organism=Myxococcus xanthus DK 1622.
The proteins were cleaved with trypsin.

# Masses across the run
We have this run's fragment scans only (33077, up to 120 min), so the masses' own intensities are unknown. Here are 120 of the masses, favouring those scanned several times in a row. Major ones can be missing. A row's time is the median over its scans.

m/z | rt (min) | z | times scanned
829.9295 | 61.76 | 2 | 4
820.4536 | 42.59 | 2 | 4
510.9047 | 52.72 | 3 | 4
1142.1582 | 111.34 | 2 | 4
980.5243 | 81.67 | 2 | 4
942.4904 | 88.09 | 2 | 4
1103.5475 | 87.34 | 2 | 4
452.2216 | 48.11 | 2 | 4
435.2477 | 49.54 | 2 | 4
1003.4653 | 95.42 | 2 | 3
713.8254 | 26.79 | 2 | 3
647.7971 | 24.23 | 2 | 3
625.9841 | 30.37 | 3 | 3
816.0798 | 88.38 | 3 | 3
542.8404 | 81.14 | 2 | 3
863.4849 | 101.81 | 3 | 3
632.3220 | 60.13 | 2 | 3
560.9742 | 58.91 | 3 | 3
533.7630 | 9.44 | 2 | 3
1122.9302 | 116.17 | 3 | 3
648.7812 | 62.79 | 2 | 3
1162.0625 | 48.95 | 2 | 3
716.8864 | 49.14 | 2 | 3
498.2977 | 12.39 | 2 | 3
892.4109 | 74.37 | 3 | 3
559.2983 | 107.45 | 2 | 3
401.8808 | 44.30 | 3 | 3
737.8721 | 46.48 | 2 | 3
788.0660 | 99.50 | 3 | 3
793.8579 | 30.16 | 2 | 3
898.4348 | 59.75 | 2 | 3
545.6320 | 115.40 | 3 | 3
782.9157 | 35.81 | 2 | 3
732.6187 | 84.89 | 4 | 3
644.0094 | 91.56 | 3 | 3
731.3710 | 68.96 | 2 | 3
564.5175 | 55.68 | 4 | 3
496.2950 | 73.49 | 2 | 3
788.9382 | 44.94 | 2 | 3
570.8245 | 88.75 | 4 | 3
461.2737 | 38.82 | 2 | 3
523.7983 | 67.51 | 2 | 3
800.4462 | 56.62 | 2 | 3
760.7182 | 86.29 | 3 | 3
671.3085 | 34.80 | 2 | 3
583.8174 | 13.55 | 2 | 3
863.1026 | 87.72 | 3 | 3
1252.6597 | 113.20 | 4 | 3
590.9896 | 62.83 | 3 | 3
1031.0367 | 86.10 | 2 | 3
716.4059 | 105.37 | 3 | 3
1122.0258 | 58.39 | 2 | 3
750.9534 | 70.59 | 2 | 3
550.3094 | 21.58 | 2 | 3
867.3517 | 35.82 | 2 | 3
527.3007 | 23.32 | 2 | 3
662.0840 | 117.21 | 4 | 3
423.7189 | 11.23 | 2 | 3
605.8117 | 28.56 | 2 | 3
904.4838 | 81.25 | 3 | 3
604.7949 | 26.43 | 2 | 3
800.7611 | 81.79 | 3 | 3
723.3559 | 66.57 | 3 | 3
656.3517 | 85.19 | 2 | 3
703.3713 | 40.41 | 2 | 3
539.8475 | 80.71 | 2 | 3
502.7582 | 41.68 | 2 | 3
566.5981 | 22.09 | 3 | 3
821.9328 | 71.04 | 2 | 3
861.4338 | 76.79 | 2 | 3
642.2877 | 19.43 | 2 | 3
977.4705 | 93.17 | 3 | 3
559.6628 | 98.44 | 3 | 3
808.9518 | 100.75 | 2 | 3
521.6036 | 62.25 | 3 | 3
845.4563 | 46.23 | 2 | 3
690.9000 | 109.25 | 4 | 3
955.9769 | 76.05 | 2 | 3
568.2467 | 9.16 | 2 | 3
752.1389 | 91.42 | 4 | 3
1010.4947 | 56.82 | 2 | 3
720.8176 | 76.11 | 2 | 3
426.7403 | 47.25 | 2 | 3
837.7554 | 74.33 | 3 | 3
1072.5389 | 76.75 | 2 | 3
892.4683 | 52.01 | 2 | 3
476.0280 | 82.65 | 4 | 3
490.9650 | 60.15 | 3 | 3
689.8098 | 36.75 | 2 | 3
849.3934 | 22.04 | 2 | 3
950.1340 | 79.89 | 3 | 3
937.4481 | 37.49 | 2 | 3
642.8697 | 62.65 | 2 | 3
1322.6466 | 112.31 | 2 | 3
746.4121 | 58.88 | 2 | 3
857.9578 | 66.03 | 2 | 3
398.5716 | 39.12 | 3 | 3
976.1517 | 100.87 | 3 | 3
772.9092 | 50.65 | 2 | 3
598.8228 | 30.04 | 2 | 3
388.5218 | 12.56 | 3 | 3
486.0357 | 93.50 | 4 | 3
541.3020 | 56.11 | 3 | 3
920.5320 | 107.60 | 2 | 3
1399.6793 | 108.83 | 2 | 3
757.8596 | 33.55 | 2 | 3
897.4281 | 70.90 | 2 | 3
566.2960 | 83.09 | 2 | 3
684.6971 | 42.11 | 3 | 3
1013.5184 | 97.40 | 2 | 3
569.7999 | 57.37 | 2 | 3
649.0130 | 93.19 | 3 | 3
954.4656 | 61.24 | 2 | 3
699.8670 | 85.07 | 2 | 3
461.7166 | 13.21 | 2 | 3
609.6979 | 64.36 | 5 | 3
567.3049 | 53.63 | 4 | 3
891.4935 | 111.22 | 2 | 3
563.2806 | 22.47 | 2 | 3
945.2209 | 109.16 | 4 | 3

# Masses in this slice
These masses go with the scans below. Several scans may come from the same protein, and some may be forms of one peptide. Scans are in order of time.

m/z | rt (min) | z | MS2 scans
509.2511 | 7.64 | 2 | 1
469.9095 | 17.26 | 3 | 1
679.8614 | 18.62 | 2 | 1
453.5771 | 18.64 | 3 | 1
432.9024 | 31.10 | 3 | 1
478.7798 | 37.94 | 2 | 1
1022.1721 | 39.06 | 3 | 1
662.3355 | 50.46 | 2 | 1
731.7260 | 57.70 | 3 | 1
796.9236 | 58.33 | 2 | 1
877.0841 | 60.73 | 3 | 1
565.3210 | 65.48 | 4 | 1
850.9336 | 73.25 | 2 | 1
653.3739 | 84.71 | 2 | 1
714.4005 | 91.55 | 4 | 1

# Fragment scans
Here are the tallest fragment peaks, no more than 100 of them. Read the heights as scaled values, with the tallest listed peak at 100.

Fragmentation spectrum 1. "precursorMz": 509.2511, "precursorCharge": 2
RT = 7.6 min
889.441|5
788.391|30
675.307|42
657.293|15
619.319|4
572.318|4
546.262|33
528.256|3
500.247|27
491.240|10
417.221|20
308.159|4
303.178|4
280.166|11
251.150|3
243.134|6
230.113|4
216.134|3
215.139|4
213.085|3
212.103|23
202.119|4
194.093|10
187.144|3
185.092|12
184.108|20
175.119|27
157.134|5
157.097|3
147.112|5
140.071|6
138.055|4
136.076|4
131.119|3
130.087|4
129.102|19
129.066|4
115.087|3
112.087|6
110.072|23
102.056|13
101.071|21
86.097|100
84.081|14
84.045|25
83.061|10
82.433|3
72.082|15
Interpreted peaks: 175.119 = y1; 303.178 = y2; 417.221 = y3; 546.262 = y4; 675.307 = y5; 788.391 = y6; 889.441 = y7; 230.113 = b2; 528.256 = y4-18; 657.293 = y5-18; 212.103 = b2-18; 213.085 = b2-17; 101.071 = a1; 202.119 = a2; 500.247 = parent-18^2+; 187.144 = internal-TL-28; 215.139 = internal-TL; 243.134 = internal-LE; 84.045 = Imm-E-18; 86.097 = Imm-L/I; 102.056 = Imm-E; 112.087 = Imm-R-17
First choice: QTLEENQR (confidence 99%)

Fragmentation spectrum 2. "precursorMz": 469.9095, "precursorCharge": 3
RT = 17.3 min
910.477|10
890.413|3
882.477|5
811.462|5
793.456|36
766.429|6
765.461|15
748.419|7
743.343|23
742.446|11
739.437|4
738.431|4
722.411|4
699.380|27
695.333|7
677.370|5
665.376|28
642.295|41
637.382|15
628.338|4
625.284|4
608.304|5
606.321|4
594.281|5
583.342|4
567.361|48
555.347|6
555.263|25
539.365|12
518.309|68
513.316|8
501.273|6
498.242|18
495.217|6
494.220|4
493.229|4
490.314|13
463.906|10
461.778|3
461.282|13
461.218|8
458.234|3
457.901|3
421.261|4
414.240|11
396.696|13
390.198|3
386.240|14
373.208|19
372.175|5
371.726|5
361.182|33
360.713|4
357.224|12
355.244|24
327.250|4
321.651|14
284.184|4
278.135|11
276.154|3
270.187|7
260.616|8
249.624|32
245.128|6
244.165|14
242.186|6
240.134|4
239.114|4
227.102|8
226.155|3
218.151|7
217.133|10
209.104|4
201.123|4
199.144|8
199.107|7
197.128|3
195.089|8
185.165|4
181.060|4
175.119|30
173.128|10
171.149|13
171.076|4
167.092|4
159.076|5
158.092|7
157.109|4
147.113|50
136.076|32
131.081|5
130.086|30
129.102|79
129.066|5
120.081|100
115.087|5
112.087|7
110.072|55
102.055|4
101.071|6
Interpreted peaks: 175.119 = y1; 361.182 = y3; 498.242 = y4; 249.624 = y4^2+; 555.263 = y5; 278.135 = y5^2+; 642.295 = y6; 321.651 = y6^2+; 743.343 = y7; 372.175 = y7^2+; 890.413 = y8; 355.244 = b3; 518.309 = b4; 665.376 = b5; 766.429 = b6; 910.477 = b8; 157.109 = y1-18; 158.092 = y1-17; 120.081 = b2-17^2+; 748.419 = b6-18; 608.304 = b11-18^2+; 327.250 = a3; 490.314 = a4; 637.382 = a5; 738.431 = a6; 882.477 = a8; 463.906 = parent-18^3+; 167.092 = internal-GH-28; 171.149 = internal-VV-28; 195.089 = internal-GH; 199.144 = internal-VV; 102.055 = Imm-E; 110.072 = Imm-H; 112.087 = Imm-R-17; 136.076 = Imm-Y
First choice: RVVYFTSGHGER (confidence 99%)

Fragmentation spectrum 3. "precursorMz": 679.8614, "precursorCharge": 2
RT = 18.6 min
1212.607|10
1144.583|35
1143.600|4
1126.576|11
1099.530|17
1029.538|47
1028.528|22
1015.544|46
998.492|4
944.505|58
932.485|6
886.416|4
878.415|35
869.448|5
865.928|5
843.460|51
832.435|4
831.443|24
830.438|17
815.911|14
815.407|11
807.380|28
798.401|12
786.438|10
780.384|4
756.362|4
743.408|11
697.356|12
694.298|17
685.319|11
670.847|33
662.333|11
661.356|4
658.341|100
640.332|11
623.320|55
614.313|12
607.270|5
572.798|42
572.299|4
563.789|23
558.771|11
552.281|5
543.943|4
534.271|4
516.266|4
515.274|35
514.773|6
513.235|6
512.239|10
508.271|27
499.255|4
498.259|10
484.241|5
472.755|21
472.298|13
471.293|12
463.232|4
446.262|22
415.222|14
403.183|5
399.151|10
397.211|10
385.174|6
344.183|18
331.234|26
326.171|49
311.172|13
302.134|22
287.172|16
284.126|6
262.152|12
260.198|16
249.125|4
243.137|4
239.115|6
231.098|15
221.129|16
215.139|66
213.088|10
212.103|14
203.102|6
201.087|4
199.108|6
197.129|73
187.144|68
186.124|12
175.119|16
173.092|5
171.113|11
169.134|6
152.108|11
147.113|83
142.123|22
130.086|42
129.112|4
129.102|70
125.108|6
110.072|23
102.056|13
Interpreted peaks: 147.113 = y1; 260.198 = y2; 331.234 = y3; 446.262 = y4; 658.341 = y6; 786.438 = y7; 843.460 = y8; 944.505 = y9; 472.755 = y9^2+; 1015.544 = y10; 508.271 = y10^2+; 1144.583 = y11; 572.798 = y11^2+; 623.320 = y12^2+; 215.139 = b2; 344.183 = b3; 415.222 = b4; 516.266 = b5; 1099.530 = b11; 1212.607 = b12; 129.102 = y1-18; 130.086 = y1-17; 640.332 = y6-18; 1126.576 = y11-18; 563.789 = y11-18^2+; 614.313 = y12-18^2+; 197.129 = b2-18; 326.171 = b3-18; 397.211 = b4-18; 498.259 = b5-18; 187.144 = a2; 173.092 = internal-AT; 186.124 = internal-GK; 201.087 = internal-EA; 203.102 = internal-TE-28; 213.088 = internal-PD; 231.098 = internal-TE; 284.126 = internal-TEA-18; 287.172 = internal-TGK; 302.134 = internal-TEA; 399.151 = internal-PDDA; 403.183 = internal-TEAT; 512.239 = internal-PDDAL; 102.056 = Imm-E
First choice: LTEATGKPDDALK (confidence 99%)
Likely interfering peptide: ELTHALSSEESR [z=2] - 175.119 = y1; 262.152 = y2; 552.281 = b5; 607.270 = y5; 694.298 = y6; 807.380 = y7

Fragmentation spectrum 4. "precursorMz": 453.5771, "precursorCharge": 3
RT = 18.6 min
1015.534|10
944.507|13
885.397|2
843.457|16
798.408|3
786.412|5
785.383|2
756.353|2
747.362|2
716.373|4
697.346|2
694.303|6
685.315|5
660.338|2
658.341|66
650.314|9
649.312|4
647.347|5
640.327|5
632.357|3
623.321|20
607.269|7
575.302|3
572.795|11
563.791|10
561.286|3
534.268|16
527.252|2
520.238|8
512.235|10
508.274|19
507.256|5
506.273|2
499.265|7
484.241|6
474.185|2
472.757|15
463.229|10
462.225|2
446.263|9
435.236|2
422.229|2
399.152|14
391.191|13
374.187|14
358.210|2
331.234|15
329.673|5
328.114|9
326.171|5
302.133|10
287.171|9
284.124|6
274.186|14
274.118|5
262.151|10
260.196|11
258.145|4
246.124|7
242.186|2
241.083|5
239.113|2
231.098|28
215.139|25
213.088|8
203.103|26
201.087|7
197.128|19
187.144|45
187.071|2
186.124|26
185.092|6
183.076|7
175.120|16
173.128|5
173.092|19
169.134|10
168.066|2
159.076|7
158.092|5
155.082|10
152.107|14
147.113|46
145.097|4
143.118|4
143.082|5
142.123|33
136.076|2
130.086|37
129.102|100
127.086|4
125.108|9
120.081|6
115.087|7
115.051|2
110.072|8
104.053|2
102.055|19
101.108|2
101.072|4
The same neutral mass as scan 3, in a different charge state and at about the same time. The peaks in common include scan 3's y6, y8, y9, y9^2+, y10, y10^2+, y11^2+ and y12^2+.
Interpreted peaks: 147.113 = y1; 260.196 = y2; 331.234 = y3; 446.263 = y4; 561.286 = y5; 658.341 = y6; 329.673 = y6^2+; 843.457 = y8; 422.229 = y8^2+; 944.507 = y9; 472.757 = y9^2+; 1015.534 = y10; 508.274 = y10^2+; 572.795 = y11^2+; 623.321 = y12^2+; 215.139 = b2; 129.102 = y1-18; 130.086 = y1-17; 242.186 = y2-18; 640.327 = y6-18; 499.265 = y10-18^2+; 563.791 = y11-18^2+; 197.128 = b2-18; 326.171 = b3-18; 187.144 = a2; 284.124 = internal-TEA-18; 287.171 = internal-TGK; 302.133 = internal-TEA; 328.114 = internal-PDD; 358.210 = internal-ATGK; 399.152 = internal-PDDA; 512.235 = internal-PDDAL; 101.108 = Imm-K; 102.055 = Imm-E
First choice: LTEATGKPDDALK (confidence 99%)

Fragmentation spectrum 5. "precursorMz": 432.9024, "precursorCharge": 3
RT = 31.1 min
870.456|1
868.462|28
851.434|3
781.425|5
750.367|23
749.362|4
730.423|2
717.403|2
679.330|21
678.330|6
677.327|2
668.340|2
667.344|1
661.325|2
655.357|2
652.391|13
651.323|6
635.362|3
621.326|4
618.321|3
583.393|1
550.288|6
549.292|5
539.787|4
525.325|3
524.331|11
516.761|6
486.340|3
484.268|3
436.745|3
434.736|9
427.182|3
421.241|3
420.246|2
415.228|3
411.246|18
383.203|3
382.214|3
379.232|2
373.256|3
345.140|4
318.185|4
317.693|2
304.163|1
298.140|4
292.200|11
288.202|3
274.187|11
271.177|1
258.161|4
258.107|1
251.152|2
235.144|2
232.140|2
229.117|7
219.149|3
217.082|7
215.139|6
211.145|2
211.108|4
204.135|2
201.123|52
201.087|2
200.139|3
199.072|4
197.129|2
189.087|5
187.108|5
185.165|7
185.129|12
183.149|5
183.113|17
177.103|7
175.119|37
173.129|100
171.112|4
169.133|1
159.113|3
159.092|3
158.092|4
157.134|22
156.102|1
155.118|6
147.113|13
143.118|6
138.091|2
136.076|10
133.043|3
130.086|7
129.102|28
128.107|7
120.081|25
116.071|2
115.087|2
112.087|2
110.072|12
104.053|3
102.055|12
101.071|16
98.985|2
Interpreted peaks: 175.119 = y1; 274.187 = y2; 411.246 = y3; 524.331 = y4; 652.391 = y5; 781.425 = y6; 868.462 = y7; 434.736 = y7^2+; 484.268 = y8^2+; 201.123 = b2; 158.092 = y1-17; 635.362 = y5-17; 318.185 = y5-17^2+; 382.214 = y6-18^2+; 851.434 = y7-17; 539.787 = y9-18^2+; 183.113 = b2-18; 173.129 = a2; 159.113 = internal-VS-28; 187.108 = internal-VS; 189.087 = internal-SE-28; 199.072 = internal-SE-18; 211.108 = internal-VE-18; 217.082 = internal-SE; 229.117 = internal-VE; 251.152 = internal-IH; 258.107 = internal-EQ; 345.140 = internal-SEQ; 101.071 = Imm-Q; 102.055 = Imm-E; 110.072 = Imm-H; 112.087 = Imm-R-17
First choice: TVEVSEQIHVR (confidence 99%)

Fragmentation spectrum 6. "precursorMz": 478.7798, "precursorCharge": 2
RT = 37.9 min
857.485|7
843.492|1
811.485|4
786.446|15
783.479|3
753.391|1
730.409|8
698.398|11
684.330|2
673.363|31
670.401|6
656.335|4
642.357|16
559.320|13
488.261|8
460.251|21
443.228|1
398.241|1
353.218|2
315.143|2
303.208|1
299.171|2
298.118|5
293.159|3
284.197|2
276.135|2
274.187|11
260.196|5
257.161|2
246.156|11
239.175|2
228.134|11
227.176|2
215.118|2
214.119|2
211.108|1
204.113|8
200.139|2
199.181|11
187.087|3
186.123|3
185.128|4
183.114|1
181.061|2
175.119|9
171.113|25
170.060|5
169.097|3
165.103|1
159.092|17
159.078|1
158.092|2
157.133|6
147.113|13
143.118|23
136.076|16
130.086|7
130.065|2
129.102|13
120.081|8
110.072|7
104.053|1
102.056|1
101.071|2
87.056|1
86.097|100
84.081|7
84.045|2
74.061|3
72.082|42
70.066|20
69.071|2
Interpreted peaks: 175.119 = y1; 274.187 = y2; 460.251 = y4; 559.320 = y5; 673.363 = y6; 786.446 = y7; 857.485 = y8; 171.113 = b2; 284.197 = b3; 398.241 = b4; 158.092 = y1-17; 257.161 = y2-17; 443.228 = y4-17; 656.335 = y6-17; 143.118 = a2; 157.133 = internal-AI-28; 185.128 = internal-AI; 186.123 = internal-NV-28; 200.139 = internal-IN-28; 214.119 = internal-NV; 228.134 = internal-IN; 299.171 = internal-AIN; 72.082 = Imm-V; 84.045 = Imm-E-18; 86.097 = Imm-L/I; 87.056 = Imm-N; 102.056 = Imm-E
First choice: VAINVGEVR (confidence 99%)

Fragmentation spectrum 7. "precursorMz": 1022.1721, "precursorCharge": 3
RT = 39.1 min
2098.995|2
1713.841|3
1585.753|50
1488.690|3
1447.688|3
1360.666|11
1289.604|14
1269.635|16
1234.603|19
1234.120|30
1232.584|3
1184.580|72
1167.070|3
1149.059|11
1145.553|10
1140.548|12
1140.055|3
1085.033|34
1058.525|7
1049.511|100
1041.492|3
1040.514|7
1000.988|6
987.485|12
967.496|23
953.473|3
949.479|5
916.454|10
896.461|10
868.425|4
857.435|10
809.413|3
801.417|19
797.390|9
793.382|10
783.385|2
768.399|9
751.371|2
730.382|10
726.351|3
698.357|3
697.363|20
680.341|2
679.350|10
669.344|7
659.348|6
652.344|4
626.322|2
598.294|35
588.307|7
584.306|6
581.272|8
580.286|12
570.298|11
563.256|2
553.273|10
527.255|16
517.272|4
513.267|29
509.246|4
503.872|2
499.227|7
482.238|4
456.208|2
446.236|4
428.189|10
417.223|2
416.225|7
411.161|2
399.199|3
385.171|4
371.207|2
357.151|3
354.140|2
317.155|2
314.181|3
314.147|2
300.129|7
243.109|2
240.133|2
Interpreted peaks: 446.236 = y4; 517.272 = y5; 588.307 = y6; 659.348 = y7; 730.382 = y8; 801.417 = y9; 916.454 = y10; 987.485 = y11; 1058.525 = y12; 1145.553 = y13; 1232.584 = y14; 1289.604 = y15; 1488.690 = y17; 1585.753 = y18; 793.382 = y18^2+; 1713.841 = y19; 857.435 = y19^2+; 1000.988 = y22^2+; 1049.511 = y23^2+; 1085.033 = y24^2+; 1149.059 = y25^2+; 1184.580 = y26^2+; 1234.120 = y27^2+; 1269.635 = y28^2+; 1447.688 = y33^2+; 399.199 = b6; 527.255 = b7; 598.294 = b8; 697.363 = b9; 768.399 = b10; 896.461 = b11; 967.496 = b12; 570.298 = y6-18; 1040.514 = y12-18; 1041.492 = y12-17; 1140.055 = y25-18^2+; 1140.548 = y25-17^2+; 509.246 = b7-18; 580.286 = b8-18; 581.272 = b8-17; 679.350 = b9-18; 680.341 = b9-17; 751.371 = b10-17; 949.479 = b12-18; 371.207 = a6; 243.109 = internal-GGQ; 300.129 = internal-GGGQ; 314.147 = internal-GGQA; 385.171 = internal-PGTE; 513.267 = internal-PGTEK
First choice: VAGGGGQAVAQAPGTEKPQAGSSAADAAAAAAAER (confidence 99%)

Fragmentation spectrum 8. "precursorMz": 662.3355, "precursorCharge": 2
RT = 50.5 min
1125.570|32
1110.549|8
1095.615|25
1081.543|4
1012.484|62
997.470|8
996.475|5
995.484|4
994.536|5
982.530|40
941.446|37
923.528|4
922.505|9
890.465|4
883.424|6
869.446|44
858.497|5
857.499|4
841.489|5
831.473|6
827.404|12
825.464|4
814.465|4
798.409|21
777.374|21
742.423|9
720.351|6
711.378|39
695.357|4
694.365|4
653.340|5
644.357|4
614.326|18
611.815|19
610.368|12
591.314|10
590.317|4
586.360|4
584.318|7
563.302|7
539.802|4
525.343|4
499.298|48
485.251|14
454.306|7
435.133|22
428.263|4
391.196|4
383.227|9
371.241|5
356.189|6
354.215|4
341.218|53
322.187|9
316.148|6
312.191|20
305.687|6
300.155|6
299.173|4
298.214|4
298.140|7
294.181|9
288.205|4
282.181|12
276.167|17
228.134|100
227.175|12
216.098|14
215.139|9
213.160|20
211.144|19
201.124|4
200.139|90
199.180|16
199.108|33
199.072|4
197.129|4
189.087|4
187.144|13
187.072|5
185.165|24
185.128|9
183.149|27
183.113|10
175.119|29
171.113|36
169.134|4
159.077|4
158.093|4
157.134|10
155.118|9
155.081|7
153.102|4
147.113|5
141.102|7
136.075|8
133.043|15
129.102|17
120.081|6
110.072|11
Interpreted peaks: 175.119 = y1; 322.187 = y2; 485.251 = y3; 584.318 = y4; 827.404 = y6; 941.446 = y7; 1012.484 = y8; 1125.570 = y9; 611.815 = y10^2+; 199.108 = b2; 312.191 = b3; 383.227 = b4; 158.093 = y1-17; 695.357 = y5-17; 294.181 = b3-18; 171.113 = a2; 282.181 = internal-PLA; 299.173 = internal-LAN; 391.196 = internal-QVY; 120.081 = Imm-F; 136.075 = Imm-Y
First choice: TPLANDQVYFR (confidence 99%)

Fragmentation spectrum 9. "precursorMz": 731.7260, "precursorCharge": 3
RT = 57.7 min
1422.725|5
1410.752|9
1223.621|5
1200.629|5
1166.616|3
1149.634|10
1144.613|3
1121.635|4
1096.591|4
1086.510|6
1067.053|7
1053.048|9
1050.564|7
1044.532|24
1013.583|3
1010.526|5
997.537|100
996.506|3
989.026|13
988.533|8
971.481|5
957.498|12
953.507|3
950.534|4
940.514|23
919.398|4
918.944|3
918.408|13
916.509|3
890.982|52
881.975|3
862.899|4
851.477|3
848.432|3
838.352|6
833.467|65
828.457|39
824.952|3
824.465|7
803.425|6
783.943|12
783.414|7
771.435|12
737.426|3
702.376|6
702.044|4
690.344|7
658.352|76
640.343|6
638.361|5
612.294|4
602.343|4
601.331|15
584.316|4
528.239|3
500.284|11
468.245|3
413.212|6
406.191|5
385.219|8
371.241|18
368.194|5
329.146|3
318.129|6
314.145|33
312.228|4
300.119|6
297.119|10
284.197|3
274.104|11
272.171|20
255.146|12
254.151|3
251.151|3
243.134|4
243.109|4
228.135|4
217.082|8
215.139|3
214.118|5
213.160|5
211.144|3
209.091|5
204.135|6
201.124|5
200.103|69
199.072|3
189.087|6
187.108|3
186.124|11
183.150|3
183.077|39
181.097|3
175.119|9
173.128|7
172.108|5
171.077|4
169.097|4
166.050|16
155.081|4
Interpreted peaks: 175.119 = y1; 272.171 = y2; 371.241 = y3; 186.124 = y3^2+; 500.284 = y4; 601.331 = y5; 658.352 = y6; 771.435 = y7; 828.457 = y8; 957.498 = y9; 1044.532 = y10; 1200.629 = y12; 1410.752 = y14; 833.467 = y16^2+; 890.982 = y17^2+; 940.514 = y18^2+; 997.537 = y19^2+; 200.103 = b2; 314.145 = b3; 413.212 = b4; 528.239 = b5; 783.414 = b7; 1050.564 = b10; 1149.634 = b11; 1422.725 = b14; 255.146 = y2-17; 640.343 = y6-18; 824.465 = y16-18^2+; 824.952 = y16-17^2+; 881.975 = y17-18^2+; 988.533 = y19-18^2+; 989.026 = y19-17^2+; 1053.048 = y20-17^2+; 183.077 = b2-17; 297.119 = b3-17; 172.108 = a2; 385.219 = a4; 1121.635 = a11; 169.097 = internal-VS-18; 183.150 = internal-PL-28; 187.108 = internal-VS; 189.087 = internal-SE-28; 199.072 = internal-SE-18; 211.144 = internal-PL; 214.118 = internal-NV; 217.082 = internal-SE; 228.135 = internal-GLG; 243.109 = internal-QN; 274.104 = internal-SEG; 329.146 = internal-NVD
First choice: AQNVDVRPLGVSEGLGTEVPR (confidence 99%)

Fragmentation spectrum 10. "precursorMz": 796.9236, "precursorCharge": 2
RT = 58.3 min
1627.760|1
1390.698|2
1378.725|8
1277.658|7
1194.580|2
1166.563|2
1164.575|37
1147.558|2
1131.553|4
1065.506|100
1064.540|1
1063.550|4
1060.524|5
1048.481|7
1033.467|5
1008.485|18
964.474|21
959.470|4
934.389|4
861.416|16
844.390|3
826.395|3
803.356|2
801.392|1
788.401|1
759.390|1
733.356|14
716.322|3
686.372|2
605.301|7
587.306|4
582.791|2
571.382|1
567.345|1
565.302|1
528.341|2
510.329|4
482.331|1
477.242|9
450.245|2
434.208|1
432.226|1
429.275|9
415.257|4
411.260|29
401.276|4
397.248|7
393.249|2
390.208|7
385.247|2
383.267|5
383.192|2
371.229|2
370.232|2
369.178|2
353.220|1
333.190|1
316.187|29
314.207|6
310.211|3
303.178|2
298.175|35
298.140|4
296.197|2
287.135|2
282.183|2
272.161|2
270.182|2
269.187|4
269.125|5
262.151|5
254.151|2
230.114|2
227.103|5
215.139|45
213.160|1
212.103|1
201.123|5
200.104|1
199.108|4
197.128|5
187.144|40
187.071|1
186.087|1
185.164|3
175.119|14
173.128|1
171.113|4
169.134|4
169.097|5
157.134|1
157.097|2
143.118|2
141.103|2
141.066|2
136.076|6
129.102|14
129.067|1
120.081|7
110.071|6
Interpreted peaks: 175.119 = y1; 262.151 = y2; 333.190 = y3; 390.208 = y4; 477.242 = y5; 605.301 = y6; 733.356 = y7; 861.416 = y8; 1008.485 = y9; 1065.506 = y10; 1164.575 = y11; 582.791 = y11^2+; 1277.658 = y12; 215.139 = b2; 316.187 = b3; 429.275 = b4; 528.341 = b5; 844.390 = y8-17; 1048.481 = y10-17; 1147.558 = y11-17; 197.128 = b2-18; 298.175 = b3-18; 411.260 = b4-18; 510.329 = b5-18; 567.345 = b6-18; 187.144 = a2; 401.276 = a4; 129.067 = internal-GA; 129.102 = internal-VG-28; 157.097 = internal-VG; 185.164 = internal-LV-28; 213.160 = internal-LV; 270.182 = internal-LVG; 296.197 = internal-TLV-18; 314.207 = internal-TLV; 371.229 = internal-TLVG; 432.226 = internal-VGFQ; 120.081 = Imm-F
First choice: TLTLVGFQQQSGASR (confidence 99%)
Likely interfering peptide: ANTLMVPTSNFEAAK [z=2] - 186.087 = b2; 287.135 = b3; 565.302 = y5; 964.474 = y9; 1194.580 = y11

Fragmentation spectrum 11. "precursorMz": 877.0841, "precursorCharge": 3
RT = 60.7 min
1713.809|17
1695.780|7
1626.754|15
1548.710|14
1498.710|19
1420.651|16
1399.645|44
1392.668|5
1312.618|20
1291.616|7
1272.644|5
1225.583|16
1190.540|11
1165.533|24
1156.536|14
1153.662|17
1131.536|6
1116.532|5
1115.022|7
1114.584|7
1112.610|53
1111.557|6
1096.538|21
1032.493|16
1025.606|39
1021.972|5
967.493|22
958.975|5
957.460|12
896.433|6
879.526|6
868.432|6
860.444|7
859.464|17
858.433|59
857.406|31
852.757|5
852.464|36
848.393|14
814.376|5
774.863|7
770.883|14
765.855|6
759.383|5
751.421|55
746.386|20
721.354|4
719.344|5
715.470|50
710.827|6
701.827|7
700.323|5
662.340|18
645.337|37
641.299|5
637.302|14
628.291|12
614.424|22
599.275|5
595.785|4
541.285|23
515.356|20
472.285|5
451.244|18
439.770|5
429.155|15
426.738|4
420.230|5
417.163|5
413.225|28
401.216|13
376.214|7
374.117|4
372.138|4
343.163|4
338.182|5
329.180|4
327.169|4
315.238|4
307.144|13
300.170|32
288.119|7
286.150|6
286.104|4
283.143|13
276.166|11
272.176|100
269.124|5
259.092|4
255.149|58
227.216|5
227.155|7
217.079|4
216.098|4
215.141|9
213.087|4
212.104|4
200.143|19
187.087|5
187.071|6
Interpreted peaks: 276.166 = y2; 413.225 = y3; 541.285 = y4; 751.421 = y6; 376.214 = y6^2+; 852.464 = y7; 426.738 = y7^2+; 967.493 = y8; 1096.538 = y9; 1225.583 = y10; 1312.618 = y11; 1399.645 = y12; 700.323 = y12^2+; 1498.710 = y13; 1626.754 = y15; 1713.809 = y16; 857.406 = y16^2+; 957.460 = y18^2+; 1021.972 = y19^2+; 1115.022 = y21^2+; 1165.533 = y22^2+; 300.170 = b2; 401.216 = b3; 1131.536 = b11; 1695.780 = y16-18; 848.393 = y16-18^2+; 1156.536 = y22-18^2+; 272.176 = a2; 187.071 = internal-GE; 215.141 = internal-LT; 216.098 = internal-SGA; 259.092 = internal-EE; 288.119 = internal-TGE; 329.180 = internal-ISGA; 374.117 = internal-EED; 417.163 = internal-TGEE
First choice: WLTGEESISGAVSSEEDTPIQHTR (confidence 99%)

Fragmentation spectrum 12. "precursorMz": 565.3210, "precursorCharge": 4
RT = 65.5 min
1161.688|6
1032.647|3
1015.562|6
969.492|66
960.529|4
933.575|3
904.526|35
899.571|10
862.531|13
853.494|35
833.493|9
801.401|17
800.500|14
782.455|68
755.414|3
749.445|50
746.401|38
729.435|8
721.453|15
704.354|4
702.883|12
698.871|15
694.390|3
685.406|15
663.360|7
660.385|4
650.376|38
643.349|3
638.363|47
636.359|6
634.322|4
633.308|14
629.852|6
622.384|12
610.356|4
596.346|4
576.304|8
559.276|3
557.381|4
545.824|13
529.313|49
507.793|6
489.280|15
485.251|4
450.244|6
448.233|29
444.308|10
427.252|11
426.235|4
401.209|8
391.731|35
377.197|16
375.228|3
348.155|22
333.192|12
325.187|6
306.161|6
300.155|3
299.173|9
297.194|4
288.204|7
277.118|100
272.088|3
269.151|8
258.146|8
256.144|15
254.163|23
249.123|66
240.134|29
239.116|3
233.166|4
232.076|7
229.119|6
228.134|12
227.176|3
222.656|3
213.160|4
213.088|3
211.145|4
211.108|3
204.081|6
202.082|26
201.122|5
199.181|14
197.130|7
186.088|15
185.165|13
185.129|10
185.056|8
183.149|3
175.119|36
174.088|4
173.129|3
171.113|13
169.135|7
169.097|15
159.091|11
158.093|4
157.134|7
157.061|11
Interpreted peaks: 175.119 = y1; 306.161 = y2; 377.197 = y3; 448.233 = y4; 633.308 = y6; 704.354 = y7; 801.401 = y8; 401.209 = y8^2+; 969.492 = y10; 485.251 = y10^2+; 663.360 = y13^2+; 698.871 = y14^2+; 755.414 = y15^2+; 254.163 = b2; 269.151 = b4^2+; 650.376 = b5; 749.445 = b6; 375.228 = b6^2+; 862.531 = b7; 933.575 = b8; 1032.647 = b9; 1161.688 = b10; 729.435 = b13^2+; 158.093 = y1-17; 559.276 = y5-17; 746.401 = y15-18^2+; 685.406 = b12-17^2+; 833.493 = b16-17^2+; 622.384 = a5; 721.453 = a6; 240.134 = internal-APA; 297.194 = internal-KPA; 300.155 = internal-AVE; 426.235 = internal-EKPA; 159.091 = Imm-W
First choice: RPWPLVIAVEKPAPAGQAAMR (confidence 99%)
Likely interfering peptide: FEAPGVPVWK [z=2] - 277.118 = b2; 333.192 = y2; 348.155 = b3; 529.313 = y4; 782.455 = y7; 853.494 = y8

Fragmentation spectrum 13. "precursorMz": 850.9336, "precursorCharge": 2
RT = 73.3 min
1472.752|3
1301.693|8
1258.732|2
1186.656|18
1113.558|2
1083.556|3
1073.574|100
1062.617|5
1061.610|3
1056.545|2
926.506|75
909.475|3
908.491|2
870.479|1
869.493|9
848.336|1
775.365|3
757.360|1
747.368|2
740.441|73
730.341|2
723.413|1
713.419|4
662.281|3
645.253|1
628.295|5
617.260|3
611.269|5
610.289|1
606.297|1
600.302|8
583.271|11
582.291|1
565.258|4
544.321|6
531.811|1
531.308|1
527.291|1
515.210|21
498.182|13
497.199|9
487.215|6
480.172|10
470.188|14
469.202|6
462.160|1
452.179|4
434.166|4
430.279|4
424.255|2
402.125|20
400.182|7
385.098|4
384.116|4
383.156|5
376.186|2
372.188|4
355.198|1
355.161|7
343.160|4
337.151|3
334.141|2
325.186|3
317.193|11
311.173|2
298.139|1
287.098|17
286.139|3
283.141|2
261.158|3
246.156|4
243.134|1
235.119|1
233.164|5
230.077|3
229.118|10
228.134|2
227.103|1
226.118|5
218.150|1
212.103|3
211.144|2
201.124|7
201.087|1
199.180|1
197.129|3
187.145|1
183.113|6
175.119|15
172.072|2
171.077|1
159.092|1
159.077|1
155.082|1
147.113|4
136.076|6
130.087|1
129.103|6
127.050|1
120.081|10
Interpreted peaks: 175.119 = y1; 246.156 = y2; 317.193 = y3; 430.279 = y4; 544.321 = y5; 740.441 = y7; 926.506 = y9; 1073.574 = y10; 1186.656 = y11; 1301.693 = y12; 1472.752 = y14; 229.118 = b2; 286.139 = b3; 400.182 = b4; 515.210 = b5; 628.295 = b6; 775.365 = b7; 527.291 = y5-17; 723.413 = y7-17; 908.491 = y9-18; 909.475 = y9-17; 1056.545 = y10-17; 383.156 = b4-17; 497.199 = b5-18; 498.182 = b5-17; 610.289 = b6-18; 611.269 = b6-17; 201.124 = a2; 372.188 = a4; 487.215 = a5; 600.302 = a6; 747.368 = a7; 172.072 = internal-GN; 197.129 = internal-PV; 227.103 = internal-EP; 228.134 = internal-NI; 230.077 = internal-ND; 233.164 = internal-IF-28; 261.158 = internal-IF; 287.098 = internal-DGN; 311.173 = internal-PVN; 334.141 = internal-FGE; 343.160 = internal-NDI; 376.186 = internal-DIF; 402.125 = internal-DGND; 424.255 = internal-PVNI; 120.081 = Imm-F
First choice: LDGNDIFGEPVNIAAR (confidence 99%)

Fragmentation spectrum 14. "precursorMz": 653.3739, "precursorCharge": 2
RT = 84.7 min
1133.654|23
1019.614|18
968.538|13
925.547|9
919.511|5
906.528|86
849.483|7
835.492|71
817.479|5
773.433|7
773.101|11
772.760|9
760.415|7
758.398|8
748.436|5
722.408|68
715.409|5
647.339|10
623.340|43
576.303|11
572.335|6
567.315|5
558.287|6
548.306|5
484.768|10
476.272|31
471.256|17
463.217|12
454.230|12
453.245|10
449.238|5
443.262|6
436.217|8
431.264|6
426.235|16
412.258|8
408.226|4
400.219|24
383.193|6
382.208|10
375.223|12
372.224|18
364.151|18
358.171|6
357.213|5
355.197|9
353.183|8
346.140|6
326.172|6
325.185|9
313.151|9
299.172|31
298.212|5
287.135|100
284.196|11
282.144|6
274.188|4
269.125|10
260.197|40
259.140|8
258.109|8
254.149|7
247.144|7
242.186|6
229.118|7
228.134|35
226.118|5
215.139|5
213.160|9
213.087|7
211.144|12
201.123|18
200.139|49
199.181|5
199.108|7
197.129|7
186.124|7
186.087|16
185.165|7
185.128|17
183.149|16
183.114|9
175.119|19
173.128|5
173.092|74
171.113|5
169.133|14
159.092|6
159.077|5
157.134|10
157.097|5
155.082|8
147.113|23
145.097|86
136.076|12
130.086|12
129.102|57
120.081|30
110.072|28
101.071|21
Interpreted peaks: 147.113 = y1; 260.197 = y2; 375.223 = y3; 476.272 = y4; 623.340 = y5; 722.408 = y6; 835.492 = y7; 906.528 = y8; 1019.614 = y9; 1133.654 = y10; 173.092 = b2; 287.135 = b3; 400.219 = b4; 471.256 = b5; 129.102 = y1-18; 130.086 = y1-17; 242.186 = y2-18; 357.213 = y3-18; 817.479 = y7-18; 155.082 = b2-18; 269.125 = b3-18; 382.208 = b4-18; 383.193 = b4-17; 453.245 = b5-18; 454.230 = b5-17; 567.315 = b6-17; 145.097 = a2; 259.140 = a3; 372.224 = a4; 443.262 = a5; 157.134 = internal-LA-28; 185.128 = internal-LA; 185.165 = internal-IV-28; 186.087 = internal-AN; 200.139 = internal-NL-28; 201.123 = internal-DI-28; 213.160 = internal-IV; 228.134 = internal-NL; 229.118 = internal-DI; 247.144 = internal-VF; 284.196 = internal-AIV; 298.212 = internal-LAI; 299.172 = internal-ANL; 346.140 = internal-FTD-18; 364.151 = internal-FTD; 412.258 = internal-NLAI; 431.264 = internal-AIVF; 463.217 = internal-VFTD; 120.081 = Imm-F
First choice: TANLAIVFTDIK (confidence 99%)

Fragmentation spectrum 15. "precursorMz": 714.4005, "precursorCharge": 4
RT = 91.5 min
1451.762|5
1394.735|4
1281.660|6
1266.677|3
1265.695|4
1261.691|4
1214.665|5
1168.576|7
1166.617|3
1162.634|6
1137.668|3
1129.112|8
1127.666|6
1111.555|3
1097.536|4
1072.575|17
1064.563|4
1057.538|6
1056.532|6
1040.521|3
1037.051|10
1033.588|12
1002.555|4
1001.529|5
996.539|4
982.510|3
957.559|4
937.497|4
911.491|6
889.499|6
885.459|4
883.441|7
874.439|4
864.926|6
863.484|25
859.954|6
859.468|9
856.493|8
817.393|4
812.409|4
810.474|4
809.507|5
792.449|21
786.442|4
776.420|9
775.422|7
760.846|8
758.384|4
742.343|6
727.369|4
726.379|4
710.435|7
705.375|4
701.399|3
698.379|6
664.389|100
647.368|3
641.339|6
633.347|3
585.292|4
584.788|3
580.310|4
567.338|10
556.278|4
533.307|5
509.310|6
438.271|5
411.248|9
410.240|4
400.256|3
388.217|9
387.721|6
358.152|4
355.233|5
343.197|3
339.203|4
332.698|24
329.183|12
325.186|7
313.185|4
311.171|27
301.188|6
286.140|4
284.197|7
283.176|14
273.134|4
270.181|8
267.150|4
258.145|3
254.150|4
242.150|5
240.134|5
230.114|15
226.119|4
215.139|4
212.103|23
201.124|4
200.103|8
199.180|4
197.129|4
Interpreted peaks: 411.248 = y3; 567.338 = y5; 664.389 = y6; 332.698 = y6^2+; 792.449 = y7; 863.484 = y8; 1033.588 = y10; 1162.634 = y11; 388.217 = y11^3+; 1261.691 = y12; 859.468 = y16^2+; 937.497 = y17^2+; 1001.529 = y18^2+; 1037.051 = y19^2+; 1072.575 = y20^2+; 1129.112 = y21^2+; 230.114 = b3; 329.183 = b4; 1137.668 = b12; 911.491 = b18^2+; 996.539 = b20^2+; 647.368 = y6-17; 775.422 = y7-17; 212.103 = b3-18; 311.171 = b4-18; 410.240 = b5-18; 301.188 = a4; 200.103 = internal-AQ; 226.119 = internal-QP; 240.134 = internal-ASV-18; 242.150 = internal-GLA; 254.150 = internal-PGV; 258.145 = internal-ASV; 270.181 = internal-VGL; 284.197 = internal-GLL; 286.140 = internal-VEG; 313.185 = internal-LAQ; 343.197 = internal-SVVG; 355.233 = internal-GLLA; 556.278 = internal-PPFDV
First choice: AASVVGLLAAQRPPFDVEGLAQPGVVHR (confidence 99%)

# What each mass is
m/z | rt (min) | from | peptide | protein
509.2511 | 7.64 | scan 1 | QTLEENQR | Adenylate/guanylate cyclase domain protein (Q1D4R0)
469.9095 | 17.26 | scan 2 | RVVYFTSGHGER | Membrane protein (Q1DC22)
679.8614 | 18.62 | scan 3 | LTEATGKPDDALK | Adenylate/guanylate cyclase domain protein (Q1D4R0)
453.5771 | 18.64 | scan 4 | LTEATGKPDDALK | Adenylate/guanylate cyclase domain protein (Q1D4R0)
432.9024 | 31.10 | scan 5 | TVEVSEQIHVR | Adenylate/guanylate cyclase domain protein (Q1D4R0)
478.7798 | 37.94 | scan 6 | VAINVGEVR | Adenylate/guanylate cyclase domain protein (Q1D4R0)
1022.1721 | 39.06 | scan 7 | VAGGGGQAVAQAPGTEKPQAGSSAADAAAAAAAER | AMIN domain-containing protein (Q1D8U9)
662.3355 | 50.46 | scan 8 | TPLANDQVYFR | Membrane protein (Q1DC22)
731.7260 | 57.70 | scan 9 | AQNVDVRPLGVSEGLGTEVPR | Membrane protein (Q1DC22)
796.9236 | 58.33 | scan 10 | TLTLVGFQQQSGASR | AMIN domain-containing protein (Q1D8U9)
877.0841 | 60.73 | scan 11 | WLTGEESISGAVSSEEDTPIQHTR | Membrane protein (Q1DC22)
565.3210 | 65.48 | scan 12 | RPWPLVIAVEKPAPAGQAAMR | Membrane protein (Q1DC22)
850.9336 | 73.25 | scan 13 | LDGNDIFGEPVNIAAR | Adenylate/guanylate cyclase domain protein (Q1D4R0)
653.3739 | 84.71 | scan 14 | TANLAIVFTDIK | Adenylate/guanylate cyclase domain protein (Q1D4R0)
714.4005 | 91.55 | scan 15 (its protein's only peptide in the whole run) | AASVVGLLAAQRPPFDVEGLAQPGVVHR | Pseudouridine synthase (Q1D114) (rests on one peptide)

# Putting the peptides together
- Scans 1, 3, 4, 5, 6, 13 and 14: 6 peptides of Adenylate/guanylate cyclase domain protein (MXAN_4188, Q1D4R0). These scans cover residues 21-32, 41-48, 103-138 and 357-369 of its 456 residues.
- Scans 2, 8, 9, 11 and 12: 5 peptides of Membrane protein (MXAN_1549, Q1DC22). These scans cover residues 303-314, 338-358, 415-425, 506-526 and 556-579 of its 622 residues.
- Scans 7 and 10: 2 peptides of AMIN domain-containing protein (MXAN_2707, Q1D8U9). These scans cover residues 146-180 and 395-409 of its 498 residues.